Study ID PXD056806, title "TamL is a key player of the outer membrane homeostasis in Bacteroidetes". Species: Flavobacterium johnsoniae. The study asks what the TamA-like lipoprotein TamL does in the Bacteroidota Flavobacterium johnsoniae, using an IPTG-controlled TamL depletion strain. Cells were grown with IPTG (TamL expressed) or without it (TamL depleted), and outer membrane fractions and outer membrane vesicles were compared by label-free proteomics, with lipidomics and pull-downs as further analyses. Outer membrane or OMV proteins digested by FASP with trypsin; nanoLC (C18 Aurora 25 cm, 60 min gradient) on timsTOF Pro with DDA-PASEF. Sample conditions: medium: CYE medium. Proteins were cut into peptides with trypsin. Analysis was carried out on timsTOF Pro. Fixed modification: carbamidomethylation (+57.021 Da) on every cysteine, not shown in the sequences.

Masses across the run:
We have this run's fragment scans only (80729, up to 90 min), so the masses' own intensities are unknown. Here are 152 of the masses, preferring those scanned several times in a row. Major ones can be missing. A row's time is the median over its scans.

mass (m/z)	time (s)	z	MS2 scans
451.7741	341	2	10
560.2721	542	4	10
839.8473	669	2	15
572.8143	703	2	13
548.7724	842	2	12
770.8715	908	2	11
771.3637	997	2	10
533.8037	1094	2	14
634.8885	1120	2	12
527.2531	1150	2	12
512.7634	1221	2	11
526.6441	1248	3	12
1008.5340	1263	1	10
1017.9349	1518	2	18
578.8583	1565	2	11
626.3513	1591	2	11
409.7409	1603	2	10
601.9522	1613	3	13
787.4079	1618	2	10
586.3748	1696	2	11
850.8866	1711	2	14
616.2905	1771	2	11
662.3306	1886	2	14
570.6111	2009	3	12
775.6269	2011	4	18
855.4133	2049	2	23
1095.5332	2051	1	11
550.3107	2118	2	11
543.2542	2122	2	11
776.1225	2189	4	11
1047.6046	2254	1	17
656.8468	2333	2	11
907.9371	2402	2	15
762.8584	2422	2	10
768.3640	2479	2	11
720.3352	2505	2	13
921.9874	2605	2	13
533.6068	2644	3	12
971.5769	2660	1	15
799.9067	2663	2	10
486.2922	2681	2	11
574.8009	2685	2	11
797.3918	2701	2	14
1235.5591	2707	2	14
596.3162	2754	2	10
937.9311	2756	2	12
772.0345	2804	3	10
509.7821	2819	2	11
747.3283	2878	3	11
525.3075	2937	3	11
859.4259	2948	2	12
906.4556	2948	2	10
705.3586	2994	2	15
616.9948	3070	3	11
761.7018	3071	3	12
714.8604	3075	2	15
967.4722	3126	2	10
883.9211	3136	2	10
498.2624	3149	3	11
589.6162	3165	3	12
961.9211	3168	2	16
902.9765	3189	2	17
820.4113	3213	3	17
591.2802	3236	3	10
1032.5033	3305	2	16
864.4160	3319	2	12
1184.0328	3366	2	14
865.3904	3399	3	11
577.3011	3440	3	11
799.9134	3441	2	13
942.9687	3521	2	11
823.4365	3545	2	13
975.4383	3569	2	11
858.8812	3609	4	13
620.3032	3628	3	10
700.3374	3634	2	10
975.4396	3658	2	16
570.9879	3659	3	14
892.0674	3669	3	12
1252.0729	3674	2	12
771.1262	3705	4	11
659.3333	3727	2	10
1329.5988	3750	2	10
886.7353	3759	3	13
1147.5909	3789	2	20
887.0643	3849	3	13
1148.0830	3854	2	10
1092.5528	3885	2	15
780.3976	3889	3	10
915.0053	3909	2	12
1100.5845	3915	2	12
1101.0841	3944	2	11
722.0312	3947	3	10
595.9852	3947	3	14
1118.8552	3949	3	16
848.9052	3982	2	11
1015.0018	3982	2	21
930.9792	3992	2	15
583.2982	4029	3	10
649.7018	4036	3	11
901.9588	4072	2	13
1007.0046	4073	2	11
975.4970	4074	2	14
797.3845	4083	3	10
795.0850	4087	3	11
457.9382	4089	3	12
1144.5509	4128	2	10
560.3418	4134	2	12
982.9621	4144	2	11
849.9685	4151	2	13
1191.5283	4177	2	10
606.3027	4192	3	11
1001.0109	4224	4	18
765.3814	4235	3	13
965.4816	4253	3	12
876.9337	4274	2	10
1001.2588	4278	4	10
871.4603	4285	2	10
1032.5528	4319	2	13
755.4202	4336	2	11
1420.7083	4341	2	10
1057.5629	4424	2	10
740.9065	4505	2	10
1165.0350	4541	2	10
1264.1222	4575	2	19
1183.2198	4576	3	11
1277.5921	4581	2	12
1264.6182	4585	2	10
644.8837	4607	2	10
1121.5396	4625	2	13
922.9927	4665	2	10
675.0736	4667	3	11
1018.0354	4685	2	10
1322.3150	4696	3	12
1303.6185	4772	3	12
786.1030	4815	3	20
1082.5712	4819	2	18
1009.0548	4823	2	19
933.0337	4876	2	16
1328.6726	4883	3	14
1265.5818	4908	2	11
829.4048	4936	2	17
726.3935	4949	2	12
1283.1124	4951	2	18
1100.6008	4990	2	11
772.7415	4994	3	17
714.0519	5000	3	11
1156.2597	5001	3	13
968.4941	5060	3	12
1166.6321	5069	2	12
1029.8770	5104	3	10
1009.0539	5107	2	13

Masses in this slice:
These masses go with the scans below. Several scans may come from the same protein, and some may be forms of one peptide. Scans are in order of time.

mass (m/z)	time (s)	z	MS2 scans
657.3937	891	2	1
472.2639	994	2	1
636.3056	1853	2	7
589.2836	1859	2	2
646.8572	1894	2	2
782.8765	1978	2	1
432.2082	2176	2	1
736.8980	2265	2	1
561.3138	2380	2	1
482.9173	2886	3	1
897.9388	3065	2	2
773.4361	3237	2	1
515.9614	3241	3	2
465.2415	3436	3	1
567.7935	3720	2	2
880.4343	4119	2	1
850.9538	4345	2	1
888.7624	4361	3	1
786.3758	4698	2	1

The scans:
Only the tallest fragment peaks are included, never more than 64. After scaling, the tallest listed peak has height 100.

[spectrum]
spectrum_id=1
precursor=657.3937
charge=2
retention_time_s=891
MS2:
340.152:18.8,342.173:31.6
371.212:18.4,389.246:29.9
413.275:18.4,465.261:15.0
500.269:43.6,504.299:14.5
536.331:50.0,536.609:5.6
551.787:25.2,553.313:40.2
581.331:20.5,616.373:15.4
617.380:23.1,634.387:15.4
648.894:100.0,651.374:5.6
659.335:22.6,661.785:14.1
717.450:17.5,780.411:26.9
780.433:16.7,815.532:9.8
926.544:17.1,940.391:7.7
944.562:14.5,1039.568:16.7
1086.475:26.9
Annotation: y(3) +NKK (389.246) | y(5) +IN (616.373) | y(9)^2 (536.331) | b(4) (500.269) | b(9) (1039.568) | b(5)-H2O (581.331) | internal-INN (342.173)
Leading candidate: ELKEVVINNKK
How sure: 99%
Protein: TonB-dependent siderophore receptor (Fjoh_2284, A5FHL1)

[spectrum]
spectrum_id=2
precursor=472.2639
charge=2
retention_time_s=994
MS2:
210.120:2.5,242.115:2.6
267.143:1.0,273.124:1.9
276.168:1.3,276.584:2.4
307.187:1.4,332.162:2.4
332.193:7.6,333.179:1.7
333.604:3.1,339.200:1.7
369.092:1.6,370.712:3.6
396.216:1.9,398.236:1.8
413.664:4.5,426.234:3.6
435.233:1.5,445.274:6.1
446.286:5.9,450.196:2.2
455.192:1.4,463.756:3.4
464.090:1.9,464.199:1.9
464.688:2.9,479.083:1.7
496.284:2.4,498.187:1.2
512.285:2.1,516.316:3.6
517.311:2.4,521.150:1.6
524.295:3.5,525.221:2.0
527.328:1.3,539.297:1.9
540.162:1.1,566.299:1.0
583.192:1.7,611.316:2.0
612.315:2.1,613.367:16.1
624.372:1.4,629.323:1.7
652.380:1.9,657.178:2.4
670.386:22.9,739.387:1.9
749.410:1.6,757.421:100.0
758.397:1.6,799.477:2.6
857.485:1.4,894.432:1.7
Annotation: y(4) (332.193) | y(5) +I (445.274) | y(6) +A (516.316) | y(7) +P (613.367) | y(7)^2 (307.187) | y(8) +G (670.386) | y(9) +S (757.421) | internal-SGP (242.115) | internal-GPAI (339.200)
Leading candidate: SVSGPAIGGAK
How sure: 99%
Protein: Glu/Leu/Phe/Val dehydrogenase, C terminal (Fjoh_0457, A5FMS4)

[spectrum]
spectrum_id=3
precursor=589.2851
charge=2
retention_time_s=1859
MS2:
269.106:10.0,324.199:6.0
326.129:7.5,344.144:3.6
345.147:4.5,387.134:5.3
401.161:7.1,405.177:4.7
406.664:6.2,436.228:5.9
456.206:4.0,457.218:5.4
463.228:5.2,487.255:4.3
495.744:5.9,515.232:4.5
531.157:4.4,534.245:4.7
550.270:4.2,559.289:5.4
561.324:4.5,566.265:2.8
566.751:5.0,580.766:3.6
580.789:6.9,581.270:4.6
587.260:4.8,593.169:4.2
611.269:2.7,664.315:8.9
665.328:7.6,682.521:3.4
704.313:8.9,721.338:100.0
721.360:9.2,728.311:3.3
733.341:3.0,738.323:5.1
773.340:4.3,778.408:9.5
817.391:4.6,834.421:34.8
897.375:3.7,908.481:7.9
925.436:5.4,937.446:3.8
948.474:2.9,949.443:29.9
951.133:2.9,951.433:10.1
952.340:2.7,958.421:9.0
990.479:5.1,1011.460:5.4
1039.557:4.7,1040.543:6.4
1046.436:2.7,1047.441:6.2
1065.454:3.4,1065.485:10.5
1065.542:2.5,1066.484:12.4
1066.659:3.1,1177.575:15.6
Annotation: y(3) +NFR (436.228) | y(4) +N (550.270) | y(5) +N (664.315) | y(6) +G (721.338) | y(7) +L (834.421) | y(8) +D (949.443) | b(3) +IDD (344.144) | y(6)-NH3 (704.313) | y(7)-NH3 (817.391) | y(9)-NH3 (1047.441) | b(3)-H2O (326.129) | b(6)-NH3 (611.269) | p-NH3^2 (580.766) | p-NH3^2+i (581.270)
Leading candidate: IDDLGNNNFR
How sure: 99%
Protein: Uncharacterized protein (Fjoh_0998, A5FL81)

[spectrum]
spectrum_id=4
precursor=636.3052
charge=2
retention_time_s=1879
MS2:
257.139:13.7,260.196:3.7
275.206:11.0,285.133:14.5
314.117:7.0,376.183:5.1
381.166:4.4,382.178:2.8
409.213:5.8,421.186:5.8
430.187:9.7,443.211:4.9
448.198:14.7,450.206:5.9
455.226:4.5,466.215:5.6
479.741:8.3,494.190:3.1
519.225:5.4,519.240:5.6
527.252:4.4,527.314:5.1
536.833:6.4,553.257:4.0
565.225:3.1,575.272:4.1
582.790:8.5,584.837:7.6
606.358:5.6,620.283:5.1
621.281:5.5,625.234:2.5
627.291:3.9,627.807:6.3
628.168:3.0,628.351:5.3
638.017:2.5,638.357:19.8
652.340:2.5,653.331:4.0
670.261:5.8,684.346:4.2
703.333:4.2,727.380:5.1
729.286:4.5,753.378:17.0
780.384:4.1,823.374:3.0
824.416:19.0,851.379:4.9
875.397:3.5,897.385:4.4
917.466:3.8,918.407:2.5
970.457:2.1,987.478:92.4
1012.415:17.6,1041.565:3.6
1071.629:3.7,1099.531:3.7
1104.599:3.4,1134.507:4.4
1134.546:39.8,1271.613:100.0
Annotation: y(2) +IK (260.196) | y(7) (753.378) | y(8) +A (824.416) | y(9) +Y (987.478) | y(10) +F (1134.546) | b(2) +HF (285.133) | b(3) +Y (448.198) | b(4) +A (519.240) | b(5) +T (620.283) | b(8) +YGG (897.385) | b(9) +D (1012.415) | y(9)-NH3 (970.457) | b(3)-H2O (430.187) | a(2) (257.139) | p (1271.613) | internal-FYA (382.178)
Leading candidate: HFYATYGGDIK
How sure: 99%
Protein: Glu/Leu/Phe/Val dehydrogenase, C terminal (Fjoh_0457, A5FMS4)

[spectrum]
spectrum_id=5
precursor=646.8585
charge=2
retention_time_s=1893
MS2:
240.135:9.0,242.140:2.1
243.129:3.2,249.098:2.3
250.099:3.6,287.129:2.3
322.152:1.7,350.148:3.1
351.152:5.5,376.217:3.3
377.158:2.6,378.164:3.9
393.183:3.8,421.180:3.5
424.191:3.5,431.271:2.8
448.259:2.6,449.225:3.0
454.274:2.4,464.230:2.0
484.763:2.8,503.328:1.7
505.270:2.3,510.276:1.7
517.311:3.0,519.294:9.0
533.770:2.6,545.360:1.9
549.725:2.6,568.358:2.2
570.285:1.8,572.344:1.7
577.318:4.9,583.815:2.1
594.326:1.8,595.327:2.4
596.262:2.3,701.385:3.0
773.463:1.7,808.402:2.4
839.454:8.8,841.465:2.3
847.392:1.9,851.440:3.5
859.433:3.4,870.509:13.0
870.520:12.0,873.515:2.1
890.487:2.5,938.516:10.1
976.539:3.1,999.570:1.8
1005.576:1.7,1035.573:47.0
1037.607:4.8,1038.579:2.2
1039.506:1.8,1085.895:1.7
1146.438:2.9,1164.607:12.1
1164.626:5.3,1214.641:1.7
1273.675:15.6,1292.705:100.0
Annotation: y(4) (464.230) | y(5) +L (577.318) | y(7) +YV (839.454) | y(8) +V (938.516) | y(9) +P (1035.573) | y(10) +E (1164.607) | b(4) (454.274) | b(2)-H2O (240.135) | p (1292.705) | internal-PVYVL (572.344) | internal-PVYVLE (701.385)
Leading candidate: KEPVYVLETSK
How sure: 99%
Protein: Uncharacterized protein (Fjoh_0998, A5FL81)

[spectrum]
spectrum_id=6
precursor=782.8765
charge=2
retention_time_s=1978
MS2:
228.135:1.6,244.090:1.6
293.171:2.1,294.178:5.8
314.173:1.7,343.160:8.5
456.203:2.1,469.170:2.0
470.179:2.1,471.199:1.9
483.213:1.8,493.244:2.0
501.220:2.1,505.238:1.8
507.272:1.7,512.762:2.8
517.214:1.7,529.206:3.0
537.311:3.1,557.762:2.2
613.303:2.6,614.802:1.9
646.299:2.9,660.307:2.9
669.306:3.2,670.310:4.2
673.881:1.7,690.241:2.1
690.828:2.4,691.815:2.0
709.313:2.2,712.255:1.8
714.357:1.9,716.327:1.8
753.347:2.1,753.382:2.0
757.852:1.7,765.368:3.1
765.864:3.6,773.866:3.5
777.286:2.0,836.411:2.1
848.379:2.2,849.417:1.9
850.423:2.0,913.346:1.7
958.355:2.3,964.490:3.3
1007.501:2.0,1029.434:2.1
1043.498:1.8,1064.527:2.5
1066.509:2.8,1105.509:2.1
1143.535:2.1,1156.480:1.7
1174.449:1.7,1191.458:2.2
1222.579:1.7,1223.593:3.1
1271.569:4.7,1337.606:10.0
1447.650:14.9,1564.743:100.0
Annotation: y(2) +FK (294.178) | y(8) (1007.501) | y(9) +G (1064.527) | y(11) +GT (1222.579) | y(12) +D (1337.606) | y(12)^2 (669.306) | b(2) +VQ (228.135) | b(3) +D (343.160) | b(10) (1029.434) | b(12) +IE (1271.569) | y(12)-H2O^2 (660.307) | y(13)-H2O (1447.650) | b(5)-H2O (483.213) | b(9)-H2O (848.379) | p-H2O^2 (773.866)
Leading candidate: VQDGTGGNHYIEFK
How sure: 75%
Protein: Uncharacterized protein (Fjoh_0998, A5FL81), if the peptide is right

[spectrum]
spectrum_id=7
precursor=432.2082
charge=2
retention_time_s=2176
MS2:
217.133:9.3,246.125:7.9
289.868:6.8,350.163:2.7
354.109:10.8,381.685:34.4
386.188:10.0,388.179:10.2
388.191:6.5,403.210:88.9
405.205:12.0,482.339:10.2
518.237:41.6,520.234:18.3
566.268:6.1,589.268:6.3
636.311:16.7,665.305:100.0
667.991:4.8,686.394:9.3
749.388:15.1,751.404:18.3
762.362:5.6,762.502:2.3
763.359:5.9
Annotation: y(3) +PMR (403.210) | y(4) +D (518.237) | y(5) +F (665.305) | y(6) +P (762.362) | y(6)^2 (381.685) | y(3)-NH3 (386.188)
Leading candidate: TPFDPMR
How sure: 99%
Protein: TonB-dependent siderophore receptor (Fjoh_2284, A5FHL1)

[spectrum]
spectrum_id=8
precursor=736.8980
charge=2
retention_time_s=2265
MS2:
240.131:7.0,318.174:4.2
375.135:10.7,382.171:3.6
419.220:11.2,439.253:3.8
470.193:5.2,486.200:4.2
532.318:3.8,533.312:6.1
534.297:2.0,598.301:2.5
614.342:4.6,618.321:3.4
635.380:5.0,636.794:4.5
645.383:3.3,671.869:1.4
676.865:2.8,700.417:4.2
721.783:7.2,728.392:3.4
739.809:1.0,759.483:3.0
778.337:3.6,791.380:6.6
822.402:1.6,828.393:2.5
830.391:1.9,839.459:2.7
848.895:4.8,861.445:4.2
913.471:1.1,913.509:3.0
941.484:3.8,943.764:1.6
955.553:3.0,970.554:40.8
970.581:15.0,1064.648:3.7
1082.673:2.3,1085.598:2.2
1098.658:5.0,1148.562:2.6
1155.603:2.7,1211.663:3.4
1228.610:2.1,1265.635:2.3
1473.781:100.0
Annotation: y(3) +NGK (318.174) | y(4) +T (419.220) | y(5) +I (532.318) | y(6) +I (645.383) | y(9) +PDL (970.554) | y(10) +K (1098.658) | y(11)^2 +E (614.342) | b(3) +MNE (375.135) | b(7) (828.393) | b(8) +I (941.484) | b(10) +IT (1155.603) | b(4)-NH3 (486.200) | p-NH3^2 (728.392) | internal-PDLI (439.253)
Leading candidate: MNEKPDLIITNGK
How sure: 90%
Protein: Uncharacterized protein (Fjoh_0998, A5FL81)

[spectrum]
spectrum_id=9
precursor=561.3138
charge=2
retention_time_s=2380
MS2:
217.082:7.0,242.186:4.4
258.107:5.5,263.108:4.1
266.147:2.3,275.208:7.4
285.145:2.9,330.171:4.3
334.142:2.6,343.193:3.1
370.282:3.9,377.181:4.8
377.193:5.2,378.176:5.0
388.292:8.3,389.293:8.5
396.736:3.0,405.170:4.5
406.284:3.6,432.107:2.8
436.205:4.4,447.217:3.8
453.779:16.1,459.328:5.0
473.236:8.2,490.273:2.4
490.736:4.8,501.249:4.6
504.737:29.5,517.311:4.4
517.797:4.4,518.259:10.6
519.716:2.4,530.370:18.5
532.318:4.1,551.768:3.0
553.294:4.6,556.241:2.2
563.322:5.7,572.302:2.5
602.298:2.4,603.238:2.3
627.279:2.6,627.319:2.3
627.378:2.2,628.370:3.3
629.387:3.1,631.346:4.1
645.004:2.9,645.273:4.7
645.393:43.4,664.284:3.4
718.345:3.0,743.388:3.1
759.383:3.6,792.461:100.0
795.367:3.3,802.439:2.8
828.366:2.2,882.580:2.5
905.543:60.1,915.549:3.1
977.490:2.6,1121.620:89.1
Annotation: y(2) +KK (275.208) | y(3) +L (388.292) | y(4) +A (459.328) | y(5) +A (530.370) | y(6) +D (645.393) | y(7) +F (792.461) | y(7)^2 (396.736) | y(8) +I (905.543) | y(9)^2 +E (517.797) | b(2) +SE (217.082) | y(3)-H2O (370.282) | y(6)-H2O (627.378) | y(6)-NH3 (628.370) | p (1121.620) | internal-LK (242.186) | internal-DAA (258.107) | internal-FDA (334.142)
Leading candidate: SEIFDAALKK
How sure: 99%
Protein: Uncharacterized protein (Fjoh_0998, A5FL81)

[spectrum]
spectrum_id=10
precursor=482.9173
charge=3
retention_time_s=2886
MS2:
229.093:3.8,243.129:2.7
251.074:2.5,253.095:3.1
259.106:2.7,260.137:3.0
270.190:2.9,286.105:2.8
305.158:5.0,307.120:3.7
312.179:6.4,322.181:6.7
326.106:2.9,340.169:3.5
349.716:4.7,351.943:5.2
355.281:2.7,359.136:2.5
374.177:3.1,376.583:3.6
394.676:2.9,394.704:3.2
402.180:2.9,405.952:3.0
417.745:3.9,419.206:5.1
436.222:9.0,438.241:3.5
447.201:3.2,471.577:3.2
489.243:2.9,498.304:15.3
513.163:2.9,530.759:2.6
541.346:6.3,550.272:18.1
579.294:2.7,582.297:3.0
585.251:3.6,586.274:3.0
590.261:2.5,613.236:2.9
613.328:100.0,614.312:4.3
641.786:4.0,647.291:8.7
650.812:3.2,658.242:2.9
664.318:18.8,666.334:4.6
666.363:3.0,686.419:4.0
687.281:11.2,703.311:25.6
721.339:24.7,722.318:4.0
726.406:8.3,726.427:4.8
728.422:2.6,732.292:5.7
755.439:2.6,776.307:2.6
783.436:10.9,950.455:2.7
Relative to scan 3, this peptide measures about 269.17 Da heavier. Shared peaks include that scan's y(3), y(4), y(5) and y(6). Shifted by that mass: scan 3's b(3) to 613.328 (b(5) here).
Annotation: y(3) +NFR (436.222) | y(4) +N (550.272) | y(5) +N (664.318) | y(6) +G (721.339) | b(2) +IR (270.190) | b(4) +ID (498.304) | b(5) +D (613.328) | b(6) +L (726.406) | b(7) +G (783.436) | y(2)-NH3 (305.158) | y(3)-NH3 (419.206) | y(5)-NH3 (647.291) | a(3) (355.281) | a(7) (755.439) | internal-NN (229.093)
Leading candidate: IRIDDLGNNNFR
How sure: 99%
Protein: Uncharacterized protein (Fjoh_0998, A5FL81)

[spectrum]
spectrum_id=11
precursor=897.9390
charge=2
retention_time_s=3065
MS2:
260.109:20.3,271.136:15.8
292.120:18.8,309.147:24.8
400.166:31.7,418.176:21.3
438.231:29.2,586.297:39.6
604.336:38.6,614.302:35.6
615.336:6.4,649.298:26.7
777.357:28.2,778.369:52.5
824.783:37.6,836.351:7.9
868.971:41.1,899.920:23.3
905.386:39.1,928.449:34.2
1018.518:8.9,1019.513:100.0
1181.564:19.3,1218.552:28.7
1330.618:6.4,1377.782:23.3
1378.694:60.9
Annotation: y(5) (604.336) | y(9) (1018.518) | y(10) +Y (1181.564) | b(4) (418.176) | b(6) +PV (614.302) | b(7) +Y (777.357) | b(4)-H2O (400.166) | a(6) (586.297)
Leading candidate: SAMQPVYPSTETLTNR
How sure: 90%
Protein: ATP-dependent DNA helicase RecG (SAMN05444388_11047, A0A1M5SLI4)

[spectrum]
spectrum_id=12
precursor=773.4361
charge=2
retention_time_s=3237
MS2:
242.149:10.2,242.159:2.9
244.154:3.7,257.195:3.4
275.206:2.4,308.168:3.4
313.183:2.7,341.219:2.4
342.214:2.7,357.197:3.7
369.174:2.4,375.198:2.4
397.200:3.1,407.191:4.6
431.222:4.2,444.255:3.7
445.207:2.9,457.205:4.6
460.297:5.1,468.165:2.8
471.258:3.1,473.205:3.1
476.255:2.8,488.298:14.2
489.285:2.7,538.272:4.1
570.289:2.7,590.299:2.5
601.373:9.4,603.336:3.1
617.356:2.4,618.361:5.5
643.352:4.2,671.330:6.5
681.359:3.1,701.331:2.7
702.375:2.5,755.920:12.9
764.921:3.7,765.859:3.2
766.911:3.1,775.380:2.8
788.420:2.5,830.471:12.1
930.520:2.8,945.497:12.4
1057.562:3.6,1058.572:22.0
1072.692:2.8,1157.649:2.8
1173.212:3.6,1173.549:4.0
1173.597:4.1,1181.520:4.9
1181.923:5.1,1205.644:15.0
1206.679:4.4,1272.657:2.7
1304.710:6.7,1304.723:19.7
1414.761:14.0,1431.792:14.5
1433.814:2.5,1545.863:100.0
Annotation: y(2) +KK (275.206) | y(5) +QVD (617.356) | y(7) +NV (830.471) | y(8) +D (945.497) | y(9) +I (1058.572) | y(10) +F (1205.644) | y(10)^2 (603.336) | y(11) +V (1304.723) | b(2) +IQ (242.149) | b(3) +V (341.219) | b(5) +FI (601.373) | b(9) (1057.562) | y(2)-H2O (257.195) | y(12)-H2O (1414.761) | b(4)-NH3 (471.258) | p-NH3^2 (764.921) | p (1545.863) | internal-DNVQ (457.205)
Leading candidate: IQVFIDNVQVDKK
How sure: 99%
Protein: Uncharacterized protein (Fjoh_0998, A5FL81)

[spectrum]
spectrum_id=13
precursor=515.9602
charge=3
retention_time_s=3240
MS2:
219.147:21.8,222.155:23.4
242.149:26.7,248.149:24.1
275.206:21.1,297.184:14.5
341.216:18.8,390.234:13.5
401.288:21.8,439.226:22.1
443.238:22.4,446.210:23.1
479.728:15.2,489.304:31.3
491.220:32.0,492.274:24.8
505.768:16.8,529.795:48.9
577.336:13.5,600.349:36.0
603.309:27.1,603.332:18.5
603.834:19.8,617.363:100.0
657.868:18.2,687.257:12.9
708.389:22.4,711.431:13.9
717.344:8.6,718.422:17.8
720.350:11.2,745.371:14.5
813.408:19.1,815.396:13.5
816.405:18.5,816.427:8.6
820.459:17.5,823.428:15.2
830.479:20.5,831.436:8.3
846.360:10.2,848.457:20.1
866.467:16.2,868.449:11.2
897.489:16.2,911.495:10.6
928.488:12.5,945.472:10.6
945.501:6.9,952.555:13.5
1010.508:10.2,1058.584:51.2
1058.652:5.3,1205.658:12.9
Same neutral mass as scan 12, at another charge and at about the same time. Shared peaks include that scan's b(3), y(2), y(5), y(7), y(8), y(9), y(10) and y(10)^2.
Annotation: y(2) +KK (275.206) | y(3) +D (390.234) | y(4) +V (489.304) | y(5) +Q (617.363) | y(7) +NV (830.479) | y(8) +D (945.501) | y(9) +I (1058.584) | y(9)^2 (529.795) | y(10) +F (1205.658) | y(10)^2 (603.332) | b(2) +IQ (242.149) | b(3) +V (341.216) | y(8)-NH3 (928.488) | y(12)-NH3^2 (708.389) | b(7)-NH3 (813.408) | b(8)-H2O (911.495) | y(10)^2+i (603.834)
Leading candidate: IQVFIDNVQVDKK
How sure: 99%
Protein: Uncharacterized protein (Fjoh_0998, A5FL81)

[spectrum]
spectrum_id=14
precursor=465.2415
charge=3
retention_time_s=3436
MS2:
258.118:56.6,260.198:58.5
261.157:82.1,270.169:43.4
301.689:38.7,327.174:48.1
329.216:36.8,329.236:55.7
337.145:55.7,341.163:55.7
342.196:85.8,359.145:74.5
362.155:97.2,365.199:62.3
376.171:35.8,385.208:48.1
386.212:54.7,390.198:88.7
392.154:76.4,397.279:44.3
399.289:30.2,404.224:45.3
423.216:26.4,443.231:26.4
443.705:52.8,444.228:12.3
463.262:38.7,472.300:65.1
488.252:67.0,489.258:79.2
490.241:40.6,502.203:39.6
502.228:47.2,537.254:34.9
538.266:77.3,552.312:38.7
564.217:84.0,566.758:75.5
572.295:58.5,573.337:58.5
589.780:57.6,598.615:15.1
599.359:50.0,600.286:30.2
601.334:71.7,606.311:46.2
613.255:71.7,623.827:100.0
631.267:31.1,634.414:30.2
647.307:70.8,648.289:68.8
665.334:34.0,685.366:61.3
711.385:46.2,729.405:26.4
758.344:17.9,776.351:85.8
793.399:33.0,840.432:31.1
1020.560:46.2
Annotation: y(2) +NK (261.157) | y(3) +E (390.198) | y(5) +QF (665.334) | y(6) +Q (793.399) | b(4) (488.252) | b(5) +L (601.334) | b(6) +Q (729.405) | b(6)^2 (365.199) | y(5)-H2O (647.307) | y(5)-NH3 (648.289) | y(6)-NH3 (776.351) | b(6)-H2O (711.385) | b(7)-NH3 (840.432)
Leading candidate: MKDLLQQFENK
How sure: 98%
Protein: Glu/Leu/Phe/Val dehydrogenase, C terminal (Fjoh_0457, A5FMS4)

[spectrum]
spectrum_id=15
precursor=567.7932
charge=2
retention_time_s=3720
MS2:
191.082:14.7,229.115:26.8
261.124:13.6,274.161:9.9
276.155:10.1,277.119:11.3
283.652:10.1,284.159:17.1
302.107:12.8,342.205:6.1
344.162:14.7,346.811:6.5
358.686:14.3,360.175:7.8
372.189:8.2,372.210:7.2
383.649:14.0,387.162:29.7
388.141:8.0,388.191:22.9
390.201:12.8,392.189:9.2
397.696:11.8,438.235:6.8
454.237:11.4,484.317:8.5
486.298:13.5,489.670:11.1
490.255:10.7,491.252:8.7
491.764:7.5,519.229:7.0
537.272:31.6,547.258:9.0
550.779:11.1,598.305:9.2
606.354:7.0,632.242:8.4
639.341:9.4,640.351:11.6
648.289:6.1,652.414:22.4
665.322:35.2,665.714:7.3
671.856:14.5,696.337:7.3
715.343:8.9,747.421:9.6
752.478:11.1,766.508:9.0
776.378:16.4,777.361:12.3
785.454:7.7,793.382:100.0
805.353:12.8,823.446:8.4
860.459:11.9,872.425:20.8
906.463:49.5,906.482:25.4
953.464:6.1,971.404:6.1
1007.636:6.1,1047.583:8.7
Against scan 14, this peptide measures about 259.13 Da lighter. Recurring here: scan 14's y(3), y(5) and y(6). Shifted by that mass: that scan's b(4) to 229.115 (b(2) here), b(5) to 342.205 (b(3) here).
Annotation: y(3) +ENK (390.201) | y(4) +F (537.272) | y(5) +Q (665.322) | y(6) +Q (793.382) | y(7) +L (906.463) | b(2) +DL (229.115) | b(3) +L (342.205) | y(3)-H2O (372.189) | y(5)-NH3 (648.289) | y(6)-H2O^2 (388.191)
Leading candidate: DLLQQFENK
How sure: 99%
Protein: Glu/Leu/Phe/Val dehydrogenase, C terminal (Fjoh_0457, A5FMS4)

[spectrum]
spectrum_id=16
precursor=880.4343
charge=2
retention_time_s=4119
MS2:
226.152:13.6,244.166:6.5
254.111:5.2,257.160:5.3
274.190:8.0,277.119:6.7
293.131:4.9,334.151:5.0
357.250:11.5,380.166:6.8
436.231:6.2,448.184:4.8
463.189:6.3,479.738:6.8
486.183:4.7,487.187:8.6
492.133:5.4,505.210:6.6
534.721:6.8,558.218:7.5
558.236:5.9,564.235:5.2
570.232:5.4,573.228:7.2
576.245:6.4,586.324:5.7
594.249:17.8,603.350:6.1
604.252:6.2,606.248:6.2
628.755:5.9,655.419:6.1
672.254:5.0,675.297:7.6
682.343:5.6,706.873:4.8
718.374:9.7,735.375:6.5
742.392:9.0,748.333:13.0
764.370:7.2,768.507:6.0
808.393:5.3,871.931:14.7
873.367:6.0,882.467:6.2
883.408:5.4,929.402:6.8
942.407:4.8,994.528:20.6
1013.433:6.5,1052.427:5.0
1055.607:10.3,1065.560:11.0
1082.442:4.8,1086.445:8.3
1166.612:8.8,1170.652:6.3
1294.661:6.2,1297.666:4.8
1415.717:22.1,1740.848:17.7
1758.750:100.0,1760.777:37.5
Annotation: y(2) +VR (274.190) | y(5) +TID (603.350) | y(6) +D (718.374) | y(8) +YI (994.528) | y(9) +A (1065.560) | y(10) +T (1166.612) | y(12) +GA (1294.661) | y(15)^2 +FSS (808.393) | b(7) (594.249) | b(10) +TAY (929.402) | y(2)-NH3 (257.160) | y(5)-NH3 (586.324) | y(13)-H2O^2 (682.343) | b(5)-H2O (448.184) | b(6)-H2O (505.210) | b(7)-H2O (576.245) | b(9)-H2O (748.333) | p-NH3^2 (871.931)
Leading candidate: SGFSSGATAYIDTIDVR
How sure: 99%
Protein: TonB-dependent siderophore receptor (Fjoh_2284, A5FHL1)

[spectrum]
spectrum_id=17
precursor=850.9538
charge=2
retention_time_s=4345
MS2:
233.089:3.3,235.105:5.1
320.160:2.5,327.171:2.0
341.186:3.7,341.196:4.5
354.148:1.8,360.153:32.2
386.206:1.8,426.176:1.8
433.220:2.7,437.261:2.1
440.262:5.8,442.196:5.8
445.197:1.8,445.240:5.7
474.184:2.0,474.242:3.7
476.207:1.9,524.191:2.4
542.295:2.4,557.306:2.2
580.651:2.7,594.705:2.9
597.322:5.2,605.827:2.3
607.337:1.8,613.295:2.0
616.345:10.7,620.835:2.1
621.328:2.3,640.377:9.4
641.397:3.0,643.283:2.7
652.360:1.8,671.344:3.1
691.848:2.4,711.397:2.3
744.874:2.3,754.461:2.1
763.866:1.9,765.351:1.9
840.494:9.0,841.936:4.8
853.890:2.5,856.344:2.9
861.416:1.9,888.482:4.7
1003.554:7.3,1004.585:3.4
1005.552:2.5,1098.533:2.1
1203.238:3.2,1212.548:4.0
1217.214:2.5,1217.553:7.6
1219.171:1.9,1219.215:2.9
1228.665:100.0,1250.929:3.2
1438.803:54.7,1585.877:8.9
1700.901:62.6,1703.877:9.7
Annotation: y(3) +HGK (341.196) | y(4) +V (440.262) | y(6) +SI (640.377) | y(8) +SI (840.494) | y(9) +Y (1003.554) | y(11) +PQ (1228.665) | y(13) +PL (1438.803) | y(14) +F (1585.877) | b(3) +DFP (360.153) | b(7) (861.416) | y(10)-H2O^2 (557.306) | y(11)-H2O^2 (605.827) | y(13)-NH3^2 (711.397) | a(2) (235.105) | p-H2O^2 (841.936) | p (1700.901)
Leading candidate: DFPLPQYSISIVHGK
How sure: 99%
Protein: ATP-dependent DNA helicase RecG (SAMN05444388_11047, A0A1M5SLI4)

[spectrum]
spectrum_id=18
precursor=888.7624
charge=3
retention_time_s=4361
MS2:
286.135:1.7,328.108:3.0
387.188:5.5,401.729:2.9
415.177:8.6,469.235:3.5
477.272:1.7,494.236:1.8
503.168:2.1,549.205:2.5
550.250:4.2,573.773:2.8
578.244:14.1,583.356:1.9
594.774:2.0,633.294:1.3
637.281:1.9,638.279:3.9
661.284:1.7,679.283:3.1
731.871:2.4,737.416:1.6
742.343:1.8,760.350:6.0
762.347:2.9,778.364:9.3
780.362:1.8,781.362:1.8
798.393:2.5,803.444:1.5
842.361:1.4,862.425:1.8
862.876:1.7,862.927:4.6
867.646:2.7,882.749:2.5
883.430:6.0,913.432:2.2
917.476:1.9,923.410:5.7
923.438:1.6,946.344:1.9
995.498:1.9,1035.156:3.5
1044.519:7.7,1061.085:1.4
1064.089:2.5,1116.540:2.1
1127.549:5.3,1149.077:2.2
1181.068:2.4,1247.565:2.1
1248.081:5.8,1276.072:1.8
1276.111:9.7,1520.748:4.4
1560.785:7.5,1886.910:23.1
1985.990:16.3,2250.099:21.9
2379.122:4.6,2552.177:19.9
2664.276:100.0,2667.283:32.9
Annotation: y(7)^2 (401.729) | y(8) +D (917.476) | y(10)^2 +ND (573.773) | y(14) (1560.785) | y(15)^2 +Y (862.425) | y(16) +Y (1886.910) | y(17) +V (1985.990) | y(19) +YT (2250.099) | y(20) +E (2379.122) | y(21)^2 +D (1247.565) | y(22)^2 +G (1276.111) | b(3) +IGD (286.135) | b(4) +E (415.177) | b(5) +Y (578.244) | b(6) +T (679.283) | b(7) +V (778.364) | y(5)-NH3 (583.356) | y(19)-H2O^2 (1116.540) | y(20)-H2O^2 (1181.068) | b(6)-H2O (661.284) | b(7)-H2O (760.350) | b(8)-H2O (923.410) | a(4) (387.188) | a(5) (550.250) | p-H2O^3 (882.749) | p (2664.276)
Leading candidate: IGDEYTVYYTSILNDDDSSPLRK
How sure: 99%
Protein: Uncharacterized protein (SAMN05444388_10424, A0A1M5M2F8)

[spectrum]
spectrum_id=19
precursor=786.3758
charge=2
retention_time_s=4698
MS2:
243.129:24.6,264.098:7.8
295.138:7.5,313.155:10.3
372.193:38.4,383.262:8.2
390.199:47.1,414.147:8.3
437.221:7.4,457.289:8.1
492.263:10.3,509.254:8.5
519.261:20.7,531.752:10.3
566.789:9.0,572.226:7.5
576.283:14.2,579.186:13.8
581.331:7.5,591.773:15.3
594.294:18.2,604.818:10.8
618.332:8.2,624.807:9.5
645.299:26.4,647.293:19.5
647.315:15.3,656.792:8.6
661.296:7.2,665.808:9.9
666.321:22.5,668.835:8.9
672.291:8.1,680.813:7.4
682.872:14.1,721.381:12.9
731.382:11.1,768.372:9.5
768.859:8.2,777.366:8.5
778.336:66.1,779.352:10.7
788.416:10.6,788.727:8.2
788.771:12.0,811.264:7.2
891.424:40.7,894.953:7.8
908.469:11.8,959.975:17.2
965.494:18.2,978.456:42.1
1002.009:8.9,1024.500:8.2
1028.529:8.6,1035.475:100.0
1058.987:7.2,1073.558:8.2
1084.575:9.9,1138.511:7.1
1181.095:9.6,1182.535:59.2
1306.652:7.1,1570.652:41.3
Annotation: y(5) (647.293) | y(6) +M (778.336) | y(7) +I (891.424) | y(8) +S (978.456) | y(9) +G (1035.475) | y(10) +F (1182.535) | y(10)^2 (591.773) | b(2) +EI (243.129) | b(3) +F (390.199) | b(5) +FG (594.294) | y(11)-NH3^2 (656.792) | b(3)-H2O (372.193) | b(4)-H2O (519.261) | b(5)-H2O (576.283) | p-H2O^2 (777.366)
Leading candidate: EIFFGSIMEEVDR
How sure: 99%
Protein: Glu/Leu/Phe/Val dehydrogenase, C terminal (Fjoh_0457, A5FMS4)

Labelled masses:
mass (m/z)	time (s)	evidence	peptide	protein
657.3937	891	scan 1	ELKEVVINNKK	TonB-dependent siderophore receptor (A5FHL1)
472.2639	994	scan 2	SVSGPAIGGAK	Glu/Leu/Phe/Val dehydrogenase, C terminal (A5FMS4)
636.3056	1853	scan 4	HFYATYGGDIK	Glu/Leu/Phe/Val dehydrogenase, C terminal (A5FMS4)
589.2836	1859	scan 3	IDDLGNNNFR	Uncharacterized protein (A5FL81)
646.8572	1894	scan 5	KEPVYVLETSK	Uncharacterized protein (A5FL81)
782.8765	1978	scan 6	VQDGTGGNHYIEFK (uncertain)	Uncharacterized protein (A5FL81), if the peptide is right
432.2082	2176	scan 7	TPFDPMR	TonB-dependent siderophore receptor (A5FHL1)
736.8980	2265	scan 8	MNEKPDLIITNGK	Uncharacterized protein (A5FL81)
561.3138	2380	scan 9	SEIFDAALKK	Uncharacterized protein (A5FL81)
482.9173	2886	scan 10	IRIDDLGNNNFR	Uncharacterized protein (A5FL81)
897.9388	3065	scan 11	SAMQPVYPSTETLTNR	ATP-dependent DNA helicase RecG (A0A1M5SLI4)
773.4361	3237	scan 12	IQVFIDNVQVDKK	Uncharacterized protein (A5FL81)
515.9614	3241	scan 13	IQVFIDNVQVDKK	Uncharacterized protein (A5FL81)
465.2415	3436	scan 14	MKDLLQQFENK	Glu/Leu/Phe/Val dehydrogenase, C terminal (A5FMS4)
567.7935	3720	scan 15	DLLQQFENK	Glu/Leu/Phe/Val dehydrogenase, C terminal (A5FMS4)
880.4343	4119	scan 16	SGFSSGATAYIDTIDVR	TonB-dependent siderophore receptor (A5FHL1)
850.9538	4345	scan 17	DFPLPQYSISIVHGK	ATP-dependent DNA helicase RecG (A0A1M5SLI4)
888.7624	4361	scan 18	IGDEYTVYYTSILNDDDSSPLRK	Uncharacterized protein (A0A1M5M2F8)
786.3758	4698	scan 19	EIFFGSIMEEVDR	Glu/Leu/Phe/Val dehydrogenase, C terminal (A5FMS4)

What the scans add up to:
- Scans 1, 7 and 16: 3 peptides of TonB-dependent siderophore receptor (Fjoh_2284, A5FHL1). These scans cover residues 112-122 and 457-480 of its 767 residues.
- Scans 2, 4, 14, 15 and 19: 5 peptides of Glu/Leu/Phe/Val dehydrogenase, C terminal (Fjoh_0457, A5FMS4). These scans cover residues 1-11, 67-77, 195-205 and 325-337 of its 408 residues.
- Scans 3, 5, 8, 9, 10, 12 and 13: 6 peptides of Uncharacterized protein (Fjoh_0998, A5FL81). These scans cover residues 30-42, 73-82, 149-159, 162-173 and 183-195 of its 252 residues. Scan 6 may belong here too.
- Scans 11 and 17: 2 peptides of ATP-dependent DNA helicase RecG (SAMN05444388_11047, A0A1M5SLI4). These scans cover residues 148-163 and 513-527 of its 702 residues.